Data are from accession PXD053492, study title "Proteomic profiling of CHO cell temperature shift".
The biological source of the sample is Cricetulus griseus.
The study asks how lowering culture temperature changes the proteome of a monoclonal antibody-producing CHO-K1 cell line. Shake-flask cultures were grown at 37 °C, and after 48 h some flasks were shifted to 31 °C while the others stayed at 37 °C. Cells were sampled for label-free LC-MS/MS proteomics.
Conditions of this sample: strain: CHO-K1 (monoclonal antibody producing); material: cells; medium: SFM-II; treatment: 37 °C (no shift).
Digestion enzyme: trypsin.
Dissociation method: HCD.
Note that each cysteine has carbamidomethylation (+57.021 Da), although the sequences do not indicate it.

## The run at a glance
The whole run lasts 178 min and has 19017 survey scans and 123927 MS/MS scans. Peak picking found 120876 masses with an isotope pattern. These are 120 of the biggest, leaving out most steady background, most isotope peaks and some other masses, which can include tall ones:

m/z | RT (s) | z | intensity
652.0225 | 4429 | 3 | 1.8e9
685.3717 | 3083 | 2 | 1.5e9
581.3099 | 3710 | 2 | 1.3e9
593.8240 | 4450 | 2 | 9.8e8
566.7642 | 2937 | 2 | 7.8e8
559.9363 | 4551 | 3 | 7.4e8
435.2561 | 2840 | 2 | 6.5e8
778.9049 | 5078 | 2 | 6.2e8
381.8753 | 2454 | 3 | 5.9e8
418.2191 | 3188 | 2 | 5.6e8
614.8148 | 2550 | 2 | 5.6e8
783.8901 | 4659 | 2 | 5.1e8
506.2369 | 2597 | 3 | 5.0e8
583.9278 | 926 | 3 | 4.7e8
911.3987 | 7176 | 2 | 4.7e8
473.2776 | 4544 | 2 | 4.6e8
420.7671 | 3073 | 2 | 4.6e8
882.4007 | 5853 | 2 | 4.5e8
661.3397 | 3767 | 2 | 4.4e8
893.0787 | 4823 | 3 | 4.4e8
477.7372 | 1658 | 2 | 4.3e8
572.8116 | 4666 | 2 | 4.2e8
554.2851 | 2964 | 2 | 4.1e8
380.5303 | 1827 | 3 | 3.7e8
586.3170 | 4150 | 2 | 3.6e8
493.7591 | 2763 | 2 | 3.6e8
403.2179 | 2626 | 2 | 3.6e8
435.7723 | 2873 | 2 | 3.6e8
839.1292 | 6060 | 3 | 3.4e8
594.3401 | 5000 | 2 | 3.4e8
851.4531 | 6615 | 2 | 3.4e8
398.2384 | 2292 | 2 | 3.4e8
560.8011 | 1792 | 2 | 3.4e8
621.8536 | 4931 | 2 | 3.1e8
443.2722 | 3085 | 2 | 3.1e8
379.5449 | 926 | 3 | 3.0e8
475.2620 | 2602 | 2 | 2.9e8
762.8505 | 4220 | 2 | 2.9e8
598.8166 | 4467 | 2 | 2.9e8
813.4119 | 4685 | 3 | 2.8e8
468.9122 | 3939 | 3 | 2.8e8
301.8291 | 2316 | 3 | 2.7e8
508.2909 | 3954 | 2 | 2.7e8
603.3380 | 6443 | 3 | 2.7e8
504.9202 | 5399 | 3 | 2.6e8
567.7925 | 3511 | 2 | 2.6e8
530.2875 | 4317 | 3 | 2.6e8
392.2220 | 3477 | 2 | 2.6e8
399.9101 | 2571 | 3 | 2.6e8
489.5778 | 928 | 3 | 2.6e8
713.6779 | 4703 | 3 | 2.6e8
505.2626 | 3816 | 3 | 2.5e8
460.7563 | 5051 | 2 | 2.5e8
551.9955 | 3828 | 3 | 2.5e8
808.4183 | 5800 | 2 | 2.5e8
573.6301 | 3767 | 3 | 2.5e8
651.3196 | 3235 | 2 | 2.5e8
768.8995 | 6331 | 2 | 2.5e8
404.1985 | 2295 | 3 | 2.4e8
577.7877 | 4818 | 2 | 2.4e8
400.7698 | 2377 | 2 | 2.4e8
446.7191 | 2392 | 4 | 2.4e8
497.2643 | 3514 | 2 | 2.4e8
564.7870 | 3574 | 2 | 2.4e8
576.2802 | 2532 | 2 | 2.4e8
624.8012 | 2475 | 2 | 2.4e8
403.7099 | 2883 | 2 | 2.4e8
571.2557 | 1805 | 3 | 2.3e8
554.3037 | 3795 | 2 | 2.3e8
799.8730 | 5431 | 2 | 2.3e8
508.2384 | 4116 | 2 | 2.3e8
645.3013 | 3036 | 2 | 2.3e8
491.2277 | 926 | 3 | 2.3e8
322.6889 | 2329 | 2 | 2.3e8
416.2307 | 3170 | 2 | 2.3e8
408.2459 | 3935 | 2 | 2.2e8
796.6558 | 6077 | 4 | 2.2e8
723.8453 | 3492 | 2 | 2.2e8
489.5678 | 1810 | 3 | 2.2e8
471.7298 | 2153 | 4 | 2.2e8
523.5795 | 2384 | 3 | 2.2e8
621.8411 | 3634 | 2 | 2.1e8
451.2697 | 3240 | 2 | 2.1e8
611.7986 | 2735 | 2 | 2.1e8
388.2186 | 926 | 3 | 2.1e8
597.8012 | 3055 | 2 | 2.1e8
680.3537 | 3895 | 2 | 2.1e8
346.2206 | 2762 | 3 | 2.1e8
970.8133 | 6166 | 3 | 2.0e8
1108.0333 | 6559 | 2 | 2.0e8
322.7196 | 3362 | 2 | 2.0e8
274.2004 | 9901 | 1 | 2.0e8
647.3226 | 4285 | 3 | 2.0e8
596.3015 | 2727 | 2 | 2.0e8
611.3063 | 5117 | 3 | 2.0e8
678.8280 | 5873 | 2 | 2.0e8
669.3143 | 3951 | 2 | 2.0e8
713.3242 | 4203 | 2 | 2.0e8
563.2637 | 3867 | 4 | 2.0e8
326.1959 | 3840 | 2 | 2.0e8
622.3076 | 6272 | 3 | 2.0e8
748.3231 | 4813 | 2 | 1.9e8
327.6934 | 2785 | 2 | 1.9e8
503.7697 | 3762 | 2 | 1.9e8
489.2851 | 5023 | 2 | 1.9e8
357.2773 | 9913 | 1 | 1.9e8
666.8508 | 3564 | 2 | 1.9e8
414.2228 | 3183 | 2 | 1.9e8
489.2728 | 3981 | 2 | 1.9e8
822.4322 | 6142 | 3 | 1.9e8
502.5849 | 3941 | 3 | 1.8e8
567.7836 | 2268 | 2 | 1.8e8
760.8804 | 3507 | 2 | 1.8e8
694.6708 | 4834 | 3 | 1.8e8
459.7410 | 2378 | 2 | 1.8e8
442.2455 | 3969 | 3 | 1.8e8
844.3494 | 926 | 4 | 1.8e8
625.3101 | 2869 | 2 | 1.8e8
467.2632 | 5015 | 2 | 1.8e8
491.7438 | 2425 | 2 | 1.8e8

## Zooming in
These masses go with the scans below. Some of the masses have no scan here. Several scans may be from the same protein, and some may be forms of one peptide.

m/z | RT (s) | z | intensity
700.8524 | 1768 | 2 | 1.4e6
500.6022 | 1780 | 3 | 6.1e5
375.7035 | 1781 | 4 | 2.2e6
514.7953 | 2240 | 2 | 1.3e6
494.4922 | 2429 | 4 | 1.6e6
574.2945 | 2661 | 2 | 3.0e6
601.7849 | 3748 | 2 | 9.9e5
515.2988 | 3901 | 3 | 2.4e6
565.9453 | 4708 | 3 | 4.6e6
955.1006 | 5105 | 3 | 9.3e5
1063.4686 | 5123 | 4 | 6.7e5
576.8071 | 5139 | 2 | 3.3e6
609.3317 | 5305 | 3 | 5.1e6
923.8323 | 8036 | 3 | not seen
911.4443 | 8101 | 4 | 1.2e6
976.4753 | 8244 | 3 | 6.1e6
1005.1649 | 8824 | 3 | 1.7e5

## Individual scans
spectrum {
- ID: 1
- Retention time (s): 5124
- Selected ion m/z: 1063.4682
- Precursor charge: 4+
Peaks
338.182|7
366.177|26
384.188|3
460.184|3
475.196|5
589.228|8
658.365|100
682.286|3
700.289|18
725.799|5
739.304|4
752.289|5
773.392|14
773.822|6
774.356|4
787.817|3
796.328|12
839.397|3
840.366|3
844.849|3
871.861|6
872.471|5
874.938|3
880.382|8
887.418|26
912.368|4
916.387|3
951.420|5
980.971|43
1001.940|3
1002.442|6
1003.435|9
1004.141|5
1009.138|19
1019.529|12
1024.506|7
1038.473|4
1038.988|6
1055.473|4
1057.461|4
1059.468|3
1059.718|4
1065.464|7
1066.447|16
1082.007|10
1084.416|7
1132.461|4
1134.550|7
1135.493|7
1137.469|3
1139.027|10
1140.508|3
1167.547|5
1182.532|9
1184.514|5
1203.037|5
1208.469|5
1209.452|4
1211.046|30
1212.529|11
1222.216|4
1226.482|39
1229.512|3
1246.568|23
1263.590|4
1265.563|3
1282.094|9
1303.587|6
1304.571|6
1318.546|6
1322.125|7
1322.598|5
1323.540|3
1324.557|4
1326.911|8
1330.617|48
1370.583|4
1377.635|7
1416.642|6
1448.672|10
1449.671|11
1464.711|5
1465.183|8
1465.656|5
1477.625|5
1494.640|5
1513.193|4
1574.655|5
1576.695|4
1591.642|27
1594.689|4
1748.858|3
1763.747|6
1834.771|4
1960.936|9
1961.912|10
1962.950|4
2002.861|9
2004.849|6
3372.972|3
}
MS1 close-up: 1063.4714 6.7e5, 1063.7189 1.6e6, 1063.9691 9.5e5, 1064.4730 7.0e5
Suggested sequence: AAMGEEYKADCPPGNPAAGSNSDPDATKANEDFVDPWTVR - 0.99
Source protein: Tryptophan--tRNA ligase, cytoplasmic (Wars1, A0A8C2MNR7)
Fragment matches:
- PPGN internal, 366.177
- PAAGS internal, 384.188
- b5+, 460.184
- KADC internal, 475.196
- b6+, 589.228
- y5+, 658.365
- b14++, 739.304
- b7+, 752.289
- y6+, 773.392
- b15-NH3++, 787.817
- b15++, 796.328
- b16++, 844.849
- b17-NH3++, 871.861
- y7+, 872.471
- y15++, 874.938
- b8+, 880.382
- y25+++, 887.418
- b9+, 951.420
- y17++, 980.971
- y29+++, 1009.138
- y8+, 1019.529
- y18++, 1038.473
- b10+, 1066.447
- y19++, 1082.007
- y9+, 1134.550
- b23-NH3++, 1137.469
- y20++, 1139.027
- y21++, 1182.532
- b11-H2O+, 1208.469
- b11-NH3+, 1209.452
- y22++, 1211.046
- b11+, 1226.482
- y23++, 1246.568
- y10+, 1263.590
- y24++, 1282.094
- b12+, 1323.540
- y25++, 1330.617
- y11+, 1377.635
- y12+, 1448.672
- y12+ M+1, 1449.671
- b14+, 1477.625
- b30++, 1494.640
- y29++, 1513.193
- b15+, 1591.642
- y15+, 1748.858
- y17+, 1960.936

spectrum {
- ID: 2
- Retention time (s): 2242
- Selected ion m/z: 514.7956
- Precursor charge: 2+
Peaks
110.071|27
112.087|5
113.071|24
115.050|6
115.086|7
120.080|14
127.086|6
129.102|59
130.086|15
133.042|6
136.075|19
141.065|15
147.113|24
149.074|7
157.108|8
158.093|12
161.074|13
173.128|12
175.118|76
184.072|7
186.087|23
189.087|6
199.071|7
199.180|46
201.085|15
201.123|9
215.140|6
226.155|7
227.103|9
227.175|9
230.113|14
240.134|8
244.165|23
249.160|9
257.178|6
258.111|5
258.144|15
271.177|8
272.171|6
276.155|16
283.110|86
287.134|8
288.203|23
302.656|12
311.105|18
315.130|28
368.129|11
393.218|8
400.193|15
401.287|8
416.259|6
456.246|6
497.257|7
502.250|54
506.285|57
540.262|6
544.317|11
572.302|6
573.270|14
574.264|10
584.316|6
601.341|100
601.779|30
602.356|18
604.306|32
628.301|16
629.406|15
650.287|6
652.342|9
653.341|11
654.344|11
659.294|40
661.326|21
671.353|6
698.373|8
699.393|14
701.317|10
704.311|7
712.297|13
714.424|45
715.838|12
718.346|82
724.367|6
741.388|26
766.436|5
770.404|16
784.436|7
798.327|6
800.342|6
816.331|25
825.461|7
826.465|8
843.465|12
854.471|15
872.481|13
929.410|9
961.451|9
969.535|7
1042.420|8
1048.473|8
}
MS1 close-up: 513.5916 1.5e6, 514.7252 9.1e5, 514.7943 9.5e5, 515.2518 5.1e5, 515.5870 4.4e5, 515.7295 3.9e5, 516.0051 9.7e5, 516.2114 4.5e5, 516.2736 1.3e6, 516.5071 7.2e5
Suggested sequence: RQDVELIR - 0.99
Source protein: Aspartate--tRNA ligase, mitochondrial (Dars2, G3GZL2)
Fragment matches:
- immonium R-NH3, 112.087
- y1-H2O+, 157.108
- y1-NH3+, 158.093
- y1+, 175.118
- y2-NH3+, 271.177
- y2+, 288.203
- b3+, 400.193
- y3+, 401.287
- prec-NH3++, 506.285
- b5+, 628.301
- b6-NH3+, 724.367
- b6+, 741.388
- b7+, 854.471
- y7+, 872.481

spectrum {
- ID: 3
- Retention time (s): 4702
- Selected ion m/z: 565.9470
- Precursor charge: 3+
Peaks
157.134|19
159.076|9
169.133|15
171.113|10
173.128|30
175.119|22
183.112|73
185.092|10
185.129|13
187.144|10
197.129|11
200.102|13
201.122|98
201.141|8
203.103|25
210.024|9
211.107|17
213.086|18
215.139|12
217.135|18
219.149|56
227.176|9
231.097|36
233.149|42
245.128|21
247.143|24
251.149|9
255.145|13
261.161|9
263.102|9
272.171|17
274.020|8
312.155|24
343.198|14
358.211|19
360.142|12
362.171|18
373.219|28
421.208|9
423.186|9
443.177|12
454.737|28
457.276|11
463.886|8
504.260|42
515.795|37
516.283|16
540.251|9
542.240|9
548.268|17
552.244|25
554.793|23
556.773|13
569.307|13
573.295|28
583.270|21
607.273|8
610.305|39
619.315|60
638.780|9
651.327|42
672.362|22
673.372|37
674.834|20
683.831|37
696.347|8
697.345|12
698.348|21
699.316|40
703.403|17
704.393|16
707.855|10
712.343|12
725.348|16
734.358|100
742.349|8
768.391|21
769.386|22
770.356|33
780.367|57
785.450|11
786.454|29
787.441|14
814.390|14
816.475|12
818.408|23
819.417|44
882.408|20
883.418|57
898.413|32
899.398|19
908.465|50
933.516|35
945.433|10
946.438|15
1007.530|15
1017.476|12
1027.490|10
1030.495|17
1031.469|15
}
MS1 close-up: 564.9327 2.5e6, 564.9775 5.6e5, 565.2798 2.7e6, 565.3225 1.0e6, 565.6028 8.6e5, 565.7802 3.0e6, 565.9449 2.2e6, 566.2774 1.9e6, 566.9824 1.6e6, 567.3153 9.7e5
Suggested sequence: EVTEETVKEFMTPR - 0.99
Source protein: Tryptophan--tRNA ligase, cytoplasmic (Wars1, A0A8C2MNR7)
Fragment matches:
- y1+, 175.119
- a2+, 201.122
- b2-H2O+, 211.107
- y2-NH3+, 255.145
- y2+, 272.171
- b3-H2O+, 312.155
- TEE internal, 360.142
- y3+, 373.219
- y7++, 454.737
- y4+, 504.260
- y9++, 554.793
- y10-H2O++, 610.305
- y10++, 619.315
- y5+, 651.327
- y11-H2O++, 674.834
- y11++, 683.831
- y12-H2O++, 725.348
- y12++, 734.358
- b7-H2O+, 770.356
- y6+, 780.367
- y7+, 908.465
- y8+, 1007.530
- b9-H2O+, 1027.490

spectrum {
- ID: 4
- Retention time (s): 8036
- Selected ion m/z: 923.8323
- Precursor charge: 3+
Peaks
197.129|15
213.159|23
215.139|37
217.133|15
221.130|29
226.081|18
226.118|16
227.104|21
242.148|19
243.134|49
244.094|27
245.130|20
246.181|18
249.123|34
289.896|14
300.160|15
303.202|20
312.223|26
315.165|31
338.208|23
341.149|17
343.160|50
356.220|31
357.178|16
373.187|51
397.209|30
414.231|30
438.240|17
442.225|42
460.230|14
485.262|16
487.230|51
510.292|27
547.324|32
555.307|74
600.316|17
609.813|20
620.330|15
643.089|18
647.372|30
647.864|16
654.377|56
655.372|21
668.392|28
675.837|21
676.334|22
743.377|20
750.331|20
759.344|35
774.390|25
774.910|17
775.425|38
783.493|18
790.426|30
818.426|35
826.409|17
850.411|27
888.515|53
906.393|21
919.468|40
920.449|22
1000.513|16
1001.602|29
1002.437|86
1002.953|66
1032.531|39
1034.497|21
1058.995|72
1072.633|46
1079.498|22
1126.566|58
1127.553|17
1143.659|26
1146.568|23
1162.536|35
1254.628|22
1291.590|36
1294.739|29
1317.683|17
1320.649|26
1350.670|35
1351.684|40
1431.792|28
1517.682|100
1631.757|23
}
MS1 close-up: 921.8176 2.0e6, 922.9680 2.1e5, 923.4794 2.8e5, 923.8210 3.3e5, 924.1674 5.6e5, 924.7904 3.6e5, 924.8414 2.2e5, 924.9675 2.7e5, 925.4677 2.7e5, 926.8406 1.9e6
Suggested sequence: ELILEGNDIELVSNSAALIQQATTVK - 0.90
Source protein: Large ribosomal subunit protein uL6 (I79_002692, G3GY37)
Fragment matches:
- a2+, 215.139
- b2+, 243.134
- y2+, 246.181
- b3-H2O+, 338.208
- b3+, 356.220
- y6+, 647.372
- b6+, 655.372
- y7+, 775.425
- y8+, 888.515
- y9+, 1001.602
- y10+, 1072.633
- b10+, 1126.566
- y11+, 1143.659
- y14+, 1431.792

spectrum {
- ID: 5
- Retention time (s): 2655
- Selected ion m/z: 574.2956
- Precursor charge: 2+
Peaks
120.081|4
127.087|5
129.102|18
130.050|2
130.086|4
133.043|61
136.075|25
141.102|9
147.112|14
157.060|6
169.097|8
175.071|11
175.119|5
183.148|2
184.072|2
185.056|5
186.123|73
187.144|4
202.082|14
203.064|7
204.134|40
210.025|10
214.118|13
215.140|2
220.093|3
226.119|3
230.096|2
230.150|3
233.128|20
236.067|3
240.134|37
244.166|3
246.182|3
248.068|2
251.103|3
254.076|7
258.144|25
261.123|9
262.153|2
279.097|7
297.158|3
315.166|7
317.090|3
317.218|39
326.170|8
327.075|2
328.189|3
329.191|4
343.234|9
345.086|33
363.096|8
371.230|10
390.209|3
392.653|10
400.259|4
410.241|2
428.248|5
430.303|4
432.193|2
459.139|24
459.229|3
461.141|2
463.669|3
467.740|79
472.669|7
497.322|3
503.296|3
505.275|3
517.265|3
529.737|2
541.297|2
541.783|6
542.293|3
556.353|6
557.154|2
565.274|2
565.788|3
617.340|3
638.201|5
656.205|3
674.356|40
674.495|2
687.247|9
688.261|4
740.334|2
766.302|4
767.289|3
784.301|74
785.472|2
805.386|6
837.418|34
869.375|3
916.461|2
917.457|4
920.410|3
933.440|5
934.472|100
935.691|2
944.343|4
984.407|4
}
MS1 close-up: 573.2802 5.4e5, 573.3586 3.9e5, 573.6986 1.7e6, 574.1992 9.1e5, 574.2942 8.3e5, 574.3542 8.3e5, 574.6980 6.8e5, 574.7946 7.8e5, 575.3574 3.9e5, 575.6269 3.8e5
Suggested sequence: NVPYGNIQSR - 0.99
Source protein: Polypeptide N-acetylgalactosaminyltransferase (Galnt2, A0A8C2LYS8)
Fragment matches:
- immonium Y, 136.075
- y1+, 175.119
- a2+, 186.123
- b2+, 214.118
- y2+, 262.153
- y3+, 390.209
- y8-NH3++, 459.229
- y8++, 467.740
- y4+, 503.296
- prec-NH3++, 565.788
- y5+, 617.340
- y6+, 674.356
- y7+, 837.418
- y8-H2O+, 916.461
- y8+, 934.472

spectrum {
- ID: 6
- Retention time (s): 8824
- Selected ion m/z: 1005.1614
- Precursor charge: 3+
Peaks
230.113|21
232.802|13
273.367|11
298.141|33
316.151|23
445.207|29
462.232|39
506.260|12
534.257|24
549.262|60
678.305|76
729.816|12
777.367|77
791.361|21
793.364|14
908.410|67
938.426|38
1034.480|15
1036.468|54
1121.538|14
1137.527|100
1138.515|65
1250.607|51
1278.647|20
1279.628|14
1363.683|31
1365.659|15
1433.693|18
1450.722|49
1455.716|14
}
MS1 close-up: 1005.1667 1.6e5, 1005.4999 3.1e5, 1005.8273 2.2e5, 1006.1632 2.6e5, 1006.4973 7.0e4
Suggested sequence: DVTFAQEFINLDGISLLTQMVESGTER - 0.99
Source protein: a variant or close relative of Engulfment and cell motility 2 (Elmo2, A0A8C2LIT4)
Fragment matches:
- TQ internal, 230.113
- b3-H2O+, 298.141
- b3+, 316.151
- b4-H2O+, 445.207
- y4+, 462.232
- a5+, 506.260
- b5+, 534.257
- y5+, 549.262
- y6+, 678.305
- y7+, 777.367
- b7+, 791.361
- y8+, 908.410
- b8+, 938.426
- b9-NH3+, 1034.480
- y9+, 1036.468
- y10+, 1137.527
- y11+, 1250.607
- b11+, 1278.647
- y12+, 1363.683
- y13-NH3+, 1433.693
- y13+, 1450.722

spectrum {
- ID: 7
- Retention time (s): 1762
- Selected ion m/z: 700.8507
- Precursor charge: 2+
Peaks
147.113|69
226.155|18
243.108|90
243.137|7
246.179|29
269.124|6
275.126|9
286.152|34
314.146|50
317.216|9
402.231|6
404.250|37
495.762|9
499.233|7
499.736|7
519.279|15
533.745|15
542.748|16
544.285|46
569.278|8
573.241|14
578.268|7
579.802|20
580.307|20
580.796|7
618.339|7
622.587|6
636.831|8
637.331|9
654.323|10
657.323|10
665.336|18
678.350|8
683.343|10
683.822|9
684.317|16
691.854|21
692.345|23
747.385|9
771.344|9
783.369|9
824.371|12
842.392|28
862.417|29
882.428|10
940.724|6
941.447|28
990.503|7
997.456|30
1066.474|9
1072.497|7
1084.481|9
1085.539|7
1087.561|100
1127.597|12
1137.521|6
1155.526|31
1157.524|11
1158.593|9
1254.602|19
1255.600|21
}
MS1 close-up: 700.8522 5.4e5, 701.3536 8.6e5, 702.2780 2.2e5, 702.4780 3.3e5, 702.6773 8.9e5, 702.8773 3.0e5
Suggested sequence: AGNAPKDEVDSAVK - 0.99
Source protein: Tryptophan--tRNA ligase, cytoplasmic (Wars1, A0A8C2MNR7)
Fragment matches:
- y1+, 147.113
- PK internal, 226.155
- b3+, 243.108
- y2+, 246.179
- a4+, 286.152
- b4+, 314.146
- y3+, 317.216
- y4+, 404.250
- y9++, 495.762
- b10++, 499.233
- b10++ M+1, 499.736
- y5+, 519.279
- b11-H2O++, 533.745
- b11++, 542.748
- y10++, 544.285
- b12++, 578.268
- y11++, 579.802
- y11++ M+1, 580.307
- y6+, 618.339
- y12++, 636.831
- y12++ M+1, 637.331
- b7+, 654.323
- y13++, 665.336
- PKDEVD internal, 684.317
- prec-H2O++, 691.854
- prec-NH3++, 692.345
- y7+, 747.385
- b8+, 783.369
- y8+, 862.417
- b9+, 882.428
- y9+, 990.503
- b10+, 997.456
- b11-H2O+, 1066.474
- b11+, 1084.481
- y10+, 1087.561
- b12-H2O+, 1137.521
- b12+, 1155.526
- y11+, 1158.593
- b13+, 1254.602
- y12-NH3+, 1255.600

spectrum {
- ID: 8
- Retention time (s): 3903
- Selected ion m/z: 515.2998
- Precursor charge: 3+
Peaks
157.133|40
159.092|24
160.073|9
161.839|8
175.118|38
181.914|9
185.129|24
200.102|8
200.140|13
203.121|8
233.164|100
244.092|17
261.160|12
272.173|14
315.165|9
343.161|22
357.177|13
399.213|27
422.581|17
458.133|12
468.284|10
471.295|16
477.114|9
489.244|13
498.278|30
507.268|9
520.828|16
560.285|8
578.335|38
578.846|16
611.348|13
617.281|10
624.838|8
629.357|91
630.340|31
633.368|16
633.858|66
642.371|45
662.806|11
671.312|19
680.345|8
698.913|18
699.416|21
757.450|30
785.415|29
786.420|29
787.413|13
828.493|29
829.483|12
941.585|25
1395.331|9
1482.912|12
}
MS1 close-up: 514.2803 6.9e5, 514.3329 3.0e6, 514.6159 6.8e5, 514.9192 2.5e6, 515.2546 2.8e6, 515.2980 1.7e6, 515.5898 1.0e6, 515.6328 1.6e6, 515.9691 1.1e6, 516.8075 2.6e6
Suggested sequence: FLQDVLAKPQGTVK - 0.99
Source protein: Aspartate--tRNA ligase, mitochondrial (Dars2, G3GZL2)
Fragment matches:
- LA-CO internal, 157.133
- LA internal, 185.129
- AK internal, 200.140
- a2+, 233.164
- QD internal, 244.092
- b2+, 261.160
- QDV internal, 343.161
- LQD internal, 357.177
- y9++, 471.295
- b9-NH3++, 498.278
- y10++, 520.828
- y11++, 578.335
- y6-H2O+, 611.348
- y6+, 629.357
- y12-H2O++, 633.368
- y12-NH3++, 633.858
- y12++, 642.371
- y13++, 698.913
- y13++ M+1, 699.416
- y7+, 757.450
- y8+, 828.493
- y9+, 941.585

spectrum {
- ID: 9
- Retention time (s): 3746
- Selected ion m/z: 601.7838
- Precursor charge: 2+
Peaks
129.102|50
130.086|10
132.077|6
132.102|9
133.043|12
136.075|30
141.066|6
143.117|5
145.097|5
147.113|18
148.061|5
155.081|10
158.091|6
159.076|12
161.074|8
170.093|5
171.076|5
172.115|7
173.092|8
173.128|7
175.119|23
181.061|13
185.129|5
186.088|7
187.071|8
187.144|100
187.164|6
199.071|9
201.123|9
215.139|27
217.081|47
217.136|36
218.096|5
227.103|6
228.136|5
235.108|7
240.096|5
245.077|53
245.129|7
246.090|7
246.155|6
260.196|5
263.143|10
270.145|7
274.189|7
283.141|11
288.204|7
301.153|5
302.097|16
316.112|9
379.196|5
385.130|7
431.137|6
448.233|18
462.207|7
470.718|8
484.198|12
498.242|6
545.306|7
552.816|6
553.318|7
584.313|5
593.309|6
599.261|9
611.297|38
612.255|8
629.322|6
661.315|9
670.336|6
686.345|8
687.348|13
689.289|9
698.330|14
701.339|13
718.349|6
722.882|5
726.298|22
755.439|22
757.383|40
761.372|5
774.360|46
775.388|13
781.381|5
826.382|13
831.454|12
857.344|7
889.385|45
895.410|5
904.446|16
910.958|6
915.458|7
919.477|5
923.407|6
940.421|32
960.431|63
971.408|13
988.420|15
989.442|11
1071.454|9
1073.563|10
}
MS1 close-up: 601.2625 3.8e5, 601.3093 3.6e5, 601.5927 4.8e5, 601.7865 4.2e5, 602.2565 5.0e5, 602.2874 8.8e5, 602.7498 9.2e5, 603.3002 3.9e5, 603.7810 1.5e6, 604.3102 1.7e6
Suggested sequence: TICSHVQNMI - 0.90
Source protein: Large ribosomal subunit protein uL6 (I79_002692, G3GY37)
Fragment matches:
- y1+, 132.102
- immonium C(cam), 133.043
- a2+, 187.144
- b2+, 215.139
- y2-H2O+, 245.129
- y2+, 263.143
- b4+, 462.207
- b8++, 470.718
- b5+, 599.261
- a6+, 670.336
- b6+, 698.330
- b7+, 826.382
- b8-NH3+, 923.407
- b8+, 940.421
- y8-NH3+, 971.408

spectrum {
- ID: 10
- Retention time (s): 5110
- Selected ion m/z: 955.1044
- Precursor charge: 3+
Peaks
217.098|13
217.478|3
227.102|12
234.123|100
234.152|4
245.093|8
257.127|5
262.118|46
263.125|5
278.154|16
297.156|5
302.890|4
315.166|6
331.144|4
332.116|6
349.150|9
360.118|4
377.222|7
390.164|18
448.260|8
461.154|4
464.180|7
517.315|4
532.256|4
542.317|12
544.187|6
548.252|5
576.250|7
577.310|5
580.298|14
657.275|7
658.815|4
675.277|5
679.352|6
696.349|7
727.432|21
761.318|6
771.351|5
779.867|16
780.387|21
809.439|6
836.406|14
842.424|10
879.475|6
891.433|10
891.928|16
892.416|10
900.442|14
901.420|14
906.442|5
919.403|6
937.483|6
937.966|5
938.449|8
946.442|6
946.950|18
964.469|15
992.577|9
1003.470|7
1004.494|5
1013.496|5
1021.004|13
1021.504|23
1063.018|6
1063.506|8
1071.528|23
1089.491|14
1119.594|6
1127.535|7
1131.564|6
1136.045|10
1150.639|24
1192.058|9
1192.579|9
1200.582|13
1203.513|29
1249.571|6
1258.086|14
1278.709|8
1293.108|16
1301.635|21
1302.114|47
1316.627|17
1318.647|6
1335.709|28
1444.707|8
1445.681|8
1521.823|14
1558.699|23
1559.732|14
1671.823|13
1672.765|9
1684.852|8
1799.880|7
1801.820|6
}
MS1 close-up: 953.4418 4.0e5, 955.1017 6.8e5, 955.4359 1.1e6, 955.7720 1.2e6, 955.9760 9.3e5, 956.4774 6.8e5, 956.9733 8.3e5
Suggested sequence: NFSDEETLQQLNQLNSCHQEAVMK - 0.99
Source protein: Atrial natriuretic peptide-converting enzyme (I79_015512, G3HWZ6)
Fragment matches:
- a2+, 234.123
- b2-NH3+, 245.093
- QQ internal, 257.127
- b2+, 262.118
- y2+, 278.154
- LNS-H2O internal, 297.156
- LNS internal, 315.166
- b3-H2O+, 331.144
- b3+, 349.150
- y3+, 377.222
- y4+, 448.260
- SDEE internal, 461.154
- b4+, 464.180
- y5+, 577.310
- y11++, 658.815
- y13-NH3++, 771.351
- y13++, 779.867
- y14++, 836.406
- y7+, 842.424
- y15-H2O++, 891.433
- y15-NH3++, 891.928
- y15++, 900.442
- y16++, 964.469
- y17++, 1021.004
- y17++ M+1, 1021.504
- y18-NH3++, 1063.018
- y18++, 1071.528
- y9+, 1089.491
- y19-NH3++, 1127.535
- y19++, 1136.045
- y20-NH3++, 1192.058
- y20++, 1200.582
- y10+, 1203.513
- y21-NH3++, 1249.571
- y21++, 1258.086
- y22-NH3++, 1293.108
- y11+, 1316.627
- y13+, 1558.699
- y14+, 1671.823
- y15+, 1799.880

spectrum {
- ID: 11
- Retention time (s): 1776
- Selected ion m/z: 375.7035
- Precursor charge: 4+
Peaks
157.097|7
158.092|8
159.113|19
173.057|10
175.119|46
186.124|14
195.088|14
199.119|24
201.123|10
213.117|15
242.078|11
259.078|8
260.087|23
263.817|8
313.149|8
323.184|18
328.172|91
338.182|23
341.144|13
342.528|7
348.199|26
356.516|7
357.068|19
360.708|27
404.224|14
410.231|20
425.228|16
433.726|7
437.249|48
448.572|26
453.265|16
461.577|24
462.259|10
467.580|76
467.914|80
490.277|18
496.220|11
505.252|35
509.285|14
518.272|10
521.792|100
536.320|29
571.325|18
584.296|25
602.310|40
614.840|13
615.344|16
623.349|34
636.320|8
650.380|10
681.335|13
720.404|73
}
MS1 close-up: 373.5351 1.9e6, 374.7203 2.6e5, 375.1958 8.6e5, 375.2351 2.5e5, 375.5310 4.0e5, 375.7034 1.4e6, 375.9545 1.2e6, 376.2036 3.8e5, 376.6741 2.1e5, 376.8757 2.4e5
Suggested sequence: VGDSVHGKPSVVYR - 0.99
Source protein: Protein RER1 (Rer1, G3I1X5)
Fragment matches:
- b2+, 157.097
- y1-NH3+, 158.092
- GD internal, 173.057
- y1+, 175.119
- GK internal, 186.124
- HG internal, 195.088
- GDS-H2O internal, 242.078
- GDS internal, 260.087
- HGK internal, 323.184
- y2+, 338.182
- b4-H2O+, 341.144
- y9+++, 348.199
- y6++, 360.708
- y11+++, 410.231
- y3+, 437.249
- y12+++, 448.572
- y8++, 453.265
- y13+++, 467.580
- y13+++ M+1, 467.914
- y9++, 521.792
- y4+, 536.320
- y10++, 571.325
- y11++, 614.840
- y11++ M+1, 615.344
- y5+, 623.349
- y6+, 720.404

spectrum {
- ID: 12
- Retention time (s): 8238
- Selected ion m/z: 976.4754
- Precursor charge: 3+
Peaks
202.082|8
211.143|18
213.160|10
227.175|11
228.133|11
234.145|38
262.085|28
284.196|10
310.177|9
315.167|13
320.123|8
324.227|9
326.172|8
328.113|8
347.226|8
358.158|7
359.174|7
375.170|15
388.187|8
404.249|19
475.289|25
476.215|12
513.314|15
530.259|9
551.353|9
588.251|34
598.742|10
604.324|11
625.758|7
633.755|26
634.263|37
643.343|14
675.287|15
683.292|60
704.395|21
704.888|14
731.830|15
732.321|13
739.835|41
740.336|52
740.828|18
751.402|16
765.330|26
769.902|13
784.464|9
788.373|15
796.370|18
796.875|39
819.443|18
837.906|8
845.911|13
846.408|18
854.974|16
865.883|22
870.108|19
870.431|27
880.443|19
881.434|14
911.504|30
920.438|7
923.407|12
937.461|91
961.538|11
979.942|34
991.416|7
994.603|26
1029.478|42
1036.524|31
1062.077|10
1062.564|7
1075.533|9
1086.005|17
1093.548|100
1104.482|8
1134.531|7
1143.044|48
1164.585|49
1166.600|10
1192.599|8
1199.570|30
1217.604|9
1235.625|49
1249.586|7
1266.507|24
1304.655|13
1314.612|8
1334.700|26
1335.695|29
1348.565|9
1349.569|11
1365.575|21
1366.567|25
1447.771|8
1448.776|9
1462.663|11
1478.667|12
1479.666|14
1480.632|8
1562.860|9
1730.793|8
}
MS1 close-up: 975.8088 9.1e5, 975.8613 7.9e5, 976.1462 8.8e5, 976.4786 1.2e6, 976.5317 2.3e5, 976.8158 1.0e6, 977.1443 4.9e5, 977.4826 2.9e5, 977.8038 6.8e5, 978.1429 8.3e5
Suggested sequence: GFDPLLNLVLDGTIEYMRDPDDQYK - 0.90
Source protein: U6 snRNA-associated Sm-like protein LSm7 (Lsm7, G3HFB8)
Fragment matches:
- y2+, 310.177
- b3+, 320.123
- b5+, 530.259
- b6+, 643.343
- y6+, 765.330
- y14++, 865.883
- y15++, 923.407
- y16++, 979.942
- y17++, 1029.478
- y18++, 1086.005
- y19-NH3++, 1134.531
- y19++, 1143.044
- y20++, 1199.570
- y22++, 1304.655
- y14+, 1730.793

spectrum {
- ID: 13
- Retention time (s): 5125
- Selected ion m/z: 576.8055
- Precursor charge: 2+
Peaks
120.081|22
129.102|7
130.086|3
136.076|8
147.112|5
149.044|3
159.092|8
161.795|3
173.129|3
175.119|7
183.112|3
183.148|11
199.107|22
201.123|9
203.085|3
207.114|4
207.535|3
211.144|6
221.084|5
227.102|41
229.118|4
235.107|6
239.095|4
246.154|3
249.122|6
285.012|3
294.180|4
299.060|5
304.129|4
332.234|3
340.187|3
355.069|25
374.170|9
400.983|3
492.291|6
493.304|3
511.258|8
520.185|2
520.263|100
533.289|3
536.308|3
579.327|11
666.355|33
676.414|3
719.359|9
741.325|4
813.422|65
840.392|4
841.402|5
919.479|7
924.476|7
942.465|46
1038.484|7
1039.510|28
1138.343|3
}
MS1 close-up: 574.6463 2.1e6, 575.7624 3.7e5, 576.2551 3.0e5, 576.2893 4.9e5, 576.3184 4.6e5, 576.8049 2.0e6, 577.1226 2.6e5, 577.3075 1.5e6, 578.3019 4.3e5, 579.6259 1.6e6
Suggested sequence: IPEFSSFVAR - 0.99
Source protein: Aspartate--tRNA ligase, mitochondrial (Dars2, G3GZL2)
Fragment matches:
- immonium F, 120.081
- y1+, 175.119
- a2+, 183.148
- PE-CO internal, 199.107
- FS-CO internal, 207.114
- b2+, 211.144
- PE internal, 227.102
- FS internal, 235.107
- y2+, 246.154
- b3+, 340.187
- PEF internal, 374.170
- y4+, 492.291
- y9-H2O++, 511.258
- y9++, 520.263
- y5+, 579.327
- y6+, 666.355
- y7+, 813.422
- y8+, 942.465
- y9+, 1039.510

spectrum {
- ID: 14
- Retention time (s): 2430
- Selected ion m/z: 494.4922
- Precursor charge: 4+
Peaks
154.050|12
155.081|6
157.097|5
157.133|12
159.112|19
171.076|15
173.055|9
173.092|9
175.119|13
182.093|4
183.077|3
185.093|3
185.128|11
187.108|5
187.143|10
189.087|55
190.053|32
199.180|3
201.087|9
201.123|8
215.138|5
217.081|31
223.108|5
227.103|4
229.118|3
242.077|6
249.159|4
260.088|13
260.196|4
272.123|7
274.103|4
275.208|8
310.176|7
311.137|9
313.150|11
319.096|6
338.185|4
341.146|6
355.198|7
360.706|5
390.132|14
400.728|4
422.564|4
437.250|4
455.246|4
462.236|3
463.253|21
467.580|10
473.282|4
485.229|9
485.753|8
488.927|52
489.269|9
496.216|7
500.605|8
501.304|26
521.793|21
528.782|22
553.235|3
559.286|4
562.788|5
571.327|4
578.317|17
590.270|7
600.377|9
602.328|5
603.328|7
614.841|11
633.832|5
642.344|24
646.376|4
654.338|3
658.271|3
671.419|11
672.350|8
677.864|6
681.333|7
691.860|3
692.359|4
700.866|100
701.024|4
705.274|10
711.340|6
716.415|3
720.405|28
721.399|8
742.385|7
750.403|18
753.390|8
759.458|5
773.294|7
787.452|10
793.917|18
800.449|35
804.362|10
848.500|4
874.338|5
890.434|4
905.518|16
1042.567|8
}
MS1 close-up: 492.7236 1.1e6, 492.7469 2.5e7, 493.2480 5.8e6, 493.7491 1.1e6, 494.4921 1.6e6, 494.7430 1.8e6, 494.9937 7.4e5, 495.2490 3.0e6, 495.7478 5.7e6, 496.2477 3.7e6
Relative to scan 11, the neutral mass is about 475.15 Da heavier. Recurring here: scan 11's y2+, y3+, y6+, y6++, y9++, y10++, y11++ and y13+++.
Suggested sequence: SEGDSVGDSVHGKPSVVYR - 0.99
Source protein: Protein RER1 (Rer1, G3I1X5)
Fragment matches:
- y1+, 175.119
- a2+, 189.087
- b2+, 217.081
- GDS-H2O internal, 242.077
- GDS internal, 260.088
- VGD internal, 272.123
- b3+, 274.103
- y2+, 338.185
- y6++, 360.706
- y3+, 437.250
- y13+++, 467.580
- y14+++, 500.605
- y9++, 521.793
- y10++, 571.327
- y11++, 614.841
- y12++, 672.350
- y13-H2O++, 691.860
- y13-NH3++, 692.359
- y13++, 700.866
- y6+, 720.405
- y14++, 750.403
- y15++, 793.917
- y7+, 848.500
- y8+, 905.518
- y9+, 1042.567

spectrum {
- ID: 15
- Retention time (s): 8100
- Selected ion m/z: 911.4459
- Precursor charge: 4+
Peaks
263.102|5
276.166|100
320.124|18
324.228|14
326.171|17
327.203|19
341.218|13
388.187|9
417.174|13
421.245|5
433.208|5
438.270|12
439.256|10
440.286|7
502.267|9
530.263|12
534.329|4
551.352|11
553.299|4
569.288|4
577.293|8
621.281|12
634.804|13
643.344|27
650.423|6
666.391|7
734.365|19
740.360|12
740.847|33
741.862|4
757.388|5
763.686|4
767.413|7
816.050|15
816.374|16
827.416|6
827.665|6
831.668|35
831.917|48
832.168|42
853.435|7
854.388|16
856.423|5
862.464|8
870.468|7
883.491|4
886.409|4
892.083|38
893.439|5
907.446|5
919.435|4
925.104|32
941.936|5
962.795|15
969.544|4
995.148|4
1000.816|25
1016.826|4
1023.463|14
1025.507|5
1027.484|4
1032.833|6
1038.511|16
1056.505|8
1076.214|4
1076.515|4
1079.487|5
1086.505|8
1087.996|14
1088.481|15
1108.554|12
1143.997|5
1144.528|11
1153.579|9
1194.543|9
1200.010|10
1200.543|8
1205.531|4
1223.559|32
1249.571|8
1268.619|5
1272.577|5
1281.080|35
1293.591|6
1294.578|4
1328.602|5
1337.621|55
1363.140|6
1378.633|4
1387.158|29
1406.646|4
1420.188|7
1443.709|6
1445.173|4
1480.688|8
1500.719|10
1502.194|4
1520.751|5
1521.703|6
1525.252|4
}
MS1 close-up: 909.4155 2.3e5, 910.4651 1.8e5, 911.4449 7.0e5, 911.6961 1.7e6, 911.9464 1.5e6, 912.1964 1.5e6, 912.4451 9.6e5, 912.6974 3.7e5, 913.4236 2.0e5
Compared with scan 12, the neutral mass is about 715.35 Da heavier. The peaks in common include that scan's b3+, b5+ and b6+. Shifted by that mass, divided by the ion's charge: that scan's y2+ to 1025.507 (y8+ here), y6+ to 1480.688 (y12+ here), y14++ to 1223.559 (y20++ here), y15++ to 1281.080 (y21++ here), y16++ to 1337.621 (y22++ here).
Suggested sequence: GFDPLLNLVLDGTIEYMRDPDDQYKLTEDTR - 0.99
Source protein: U6 snRNA-associated Sm-like protein LSm7 (Lsm7, G3HFB8)
Fragment matches:
- FD internal, 263.102
- y2+, 276.166
- b3+, 320.124
- PLL internal, 324.228
- DPL internal, 326.171
- NLV internal, 327.203
- LLN internal, 341.218
- b4+, 417.174
- PLLN internal, 438.270
- DPLL internal, 439.256
- LNLV internal, 440.286
- a5+, 502.267
- b5+, 530.263
- PLLNL internal, 551.352
- y9++, 577.293
- y5+, 621.281
- y10++, 634.804
- b6+, 643.344
- PLLNLV internal, 650.423
- y6+, 734.365
- b7-NH3+, 740.360
- y12++, 740.847
- b7+, 757.388
- y20+++, 816.050
- y28++++, 831.668
- y28++++ M+1, 831.917
- y28++++ M+2, 832.168
- b8-NH3+, 853.435
- y21+++, 854.388
- y7+, 862.464
- b8+, 870.468
- y22+++, 892.083
- y23+++, 925.104
- y15++, 941.936
- y24+++, 962.795
- b9+, 969.544
- y25+++, 1000.816
- y16++, 1023.463
- y8+, 1025.507
- y26+++, 1038.511
- y27+++, 1076.214
- y17-NH3++, 1079.487
- y17++, 1087.996
- y28+++, 1108.554
- y18++, 1144.528
- y9+, 1153.579
- y20++, 1223.559
- y10+, 1268.619
- y21-NH3++, 1272.577
- y21++, 1281.080
- y22-H2O++, 1328.602
- y22++, 1337.621
- y23-NH3++, 1378.633
- y23++, 1387.158
- y24++, 1443.709
- y12+, 1480.688
- y25++, 1500.719

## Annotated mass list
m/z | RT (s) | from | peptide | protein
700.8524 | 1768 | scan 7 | AGNAPKDEVDSAVK | Wars1
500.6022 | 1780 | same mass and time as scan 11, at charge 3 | VGDSVHGKPSVVYR | Rer1
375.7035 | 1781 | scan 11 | VGDSVHGKPSVVYR | Rer1
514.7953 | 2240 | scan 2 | RQDVELIR | Dars2
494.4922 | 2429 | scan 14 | SEGDSVGDSVHGKPSVVYR | Rer1
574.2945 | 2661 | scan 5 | NVPYGNIQSR | Galnt2
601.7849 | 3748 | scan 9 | TICSHVQNMI | Large ribosomal subunit protein uL6 (G3GY37)
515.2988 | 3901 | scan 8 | FLQDVLAKPQGTVK | Dars2
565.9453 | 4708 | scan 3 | EVTEETVKEFMTPR | Wars1
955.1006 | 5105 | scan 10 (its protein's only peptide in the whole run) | NFSDEETLQQLNQLNSCHQEAVMK | Atrial natriuretic peptide-converting enzyme (G3HWZ6) (rests on one peptide)
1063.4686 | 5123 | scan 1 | AAMGEEYKADCPPGNPAAGSNSDPDATKANEDFVDPWTVR | Wars1
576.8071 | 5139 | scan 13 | IPEFSSFVAR | Dars2
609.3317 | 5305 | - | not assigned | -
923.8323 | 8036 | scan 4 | ELILEGNDIELVSNSAALIQQATTVK | Large ribosomal subunit protein uL6 (G3GY37)
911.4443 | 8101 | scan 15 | GFDPLLNLVLDGTIEYMRDPDDQYKLTEDTR | Lsm7
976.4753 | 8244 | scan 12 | GFDPLLNLVLDGTIEYMRDPDDQYK | Lsm7
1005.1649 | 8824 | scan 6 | DVTFAQEFINLDGISLLTQMVESGTER | a variant or close relative of Elmo2

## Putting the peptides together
- Scans 1, 3 and 7: 3 peptides of Tryptophan--tRNA ligase, cytoplasmic (Wars1, A0A8C2MNR7). These scans cover residues 32-45, 56-95 and 455-468 of its 481 residues.
- Scans 2, 8 and 13: 3 peptides of Aspartate--tRNA ligase, mitochondrial (Dars2, G3GZL2). These scans cover residues 38-47, 352-365 and 378-385 of its 651 residues.
- Scans 4 and 9: 2 peptides of Large ribosomal subunit protein uL6 (I79_002692, G3GY37). These scans cover residues 72-81 and 143-168 of its 199 residues.
- Scans 11 and 14: 2 peptides of Protein RER1 (Rer1, G3I1X5). These scans cover residues 2-20 of its 196 residues.
- Scans 12 and 15: 2 peptides of U6 snRNA-associated Sm-like protein LSm7 (Lsm7, G3HFB8). These scans cover residues 40-70 of its 104 residues.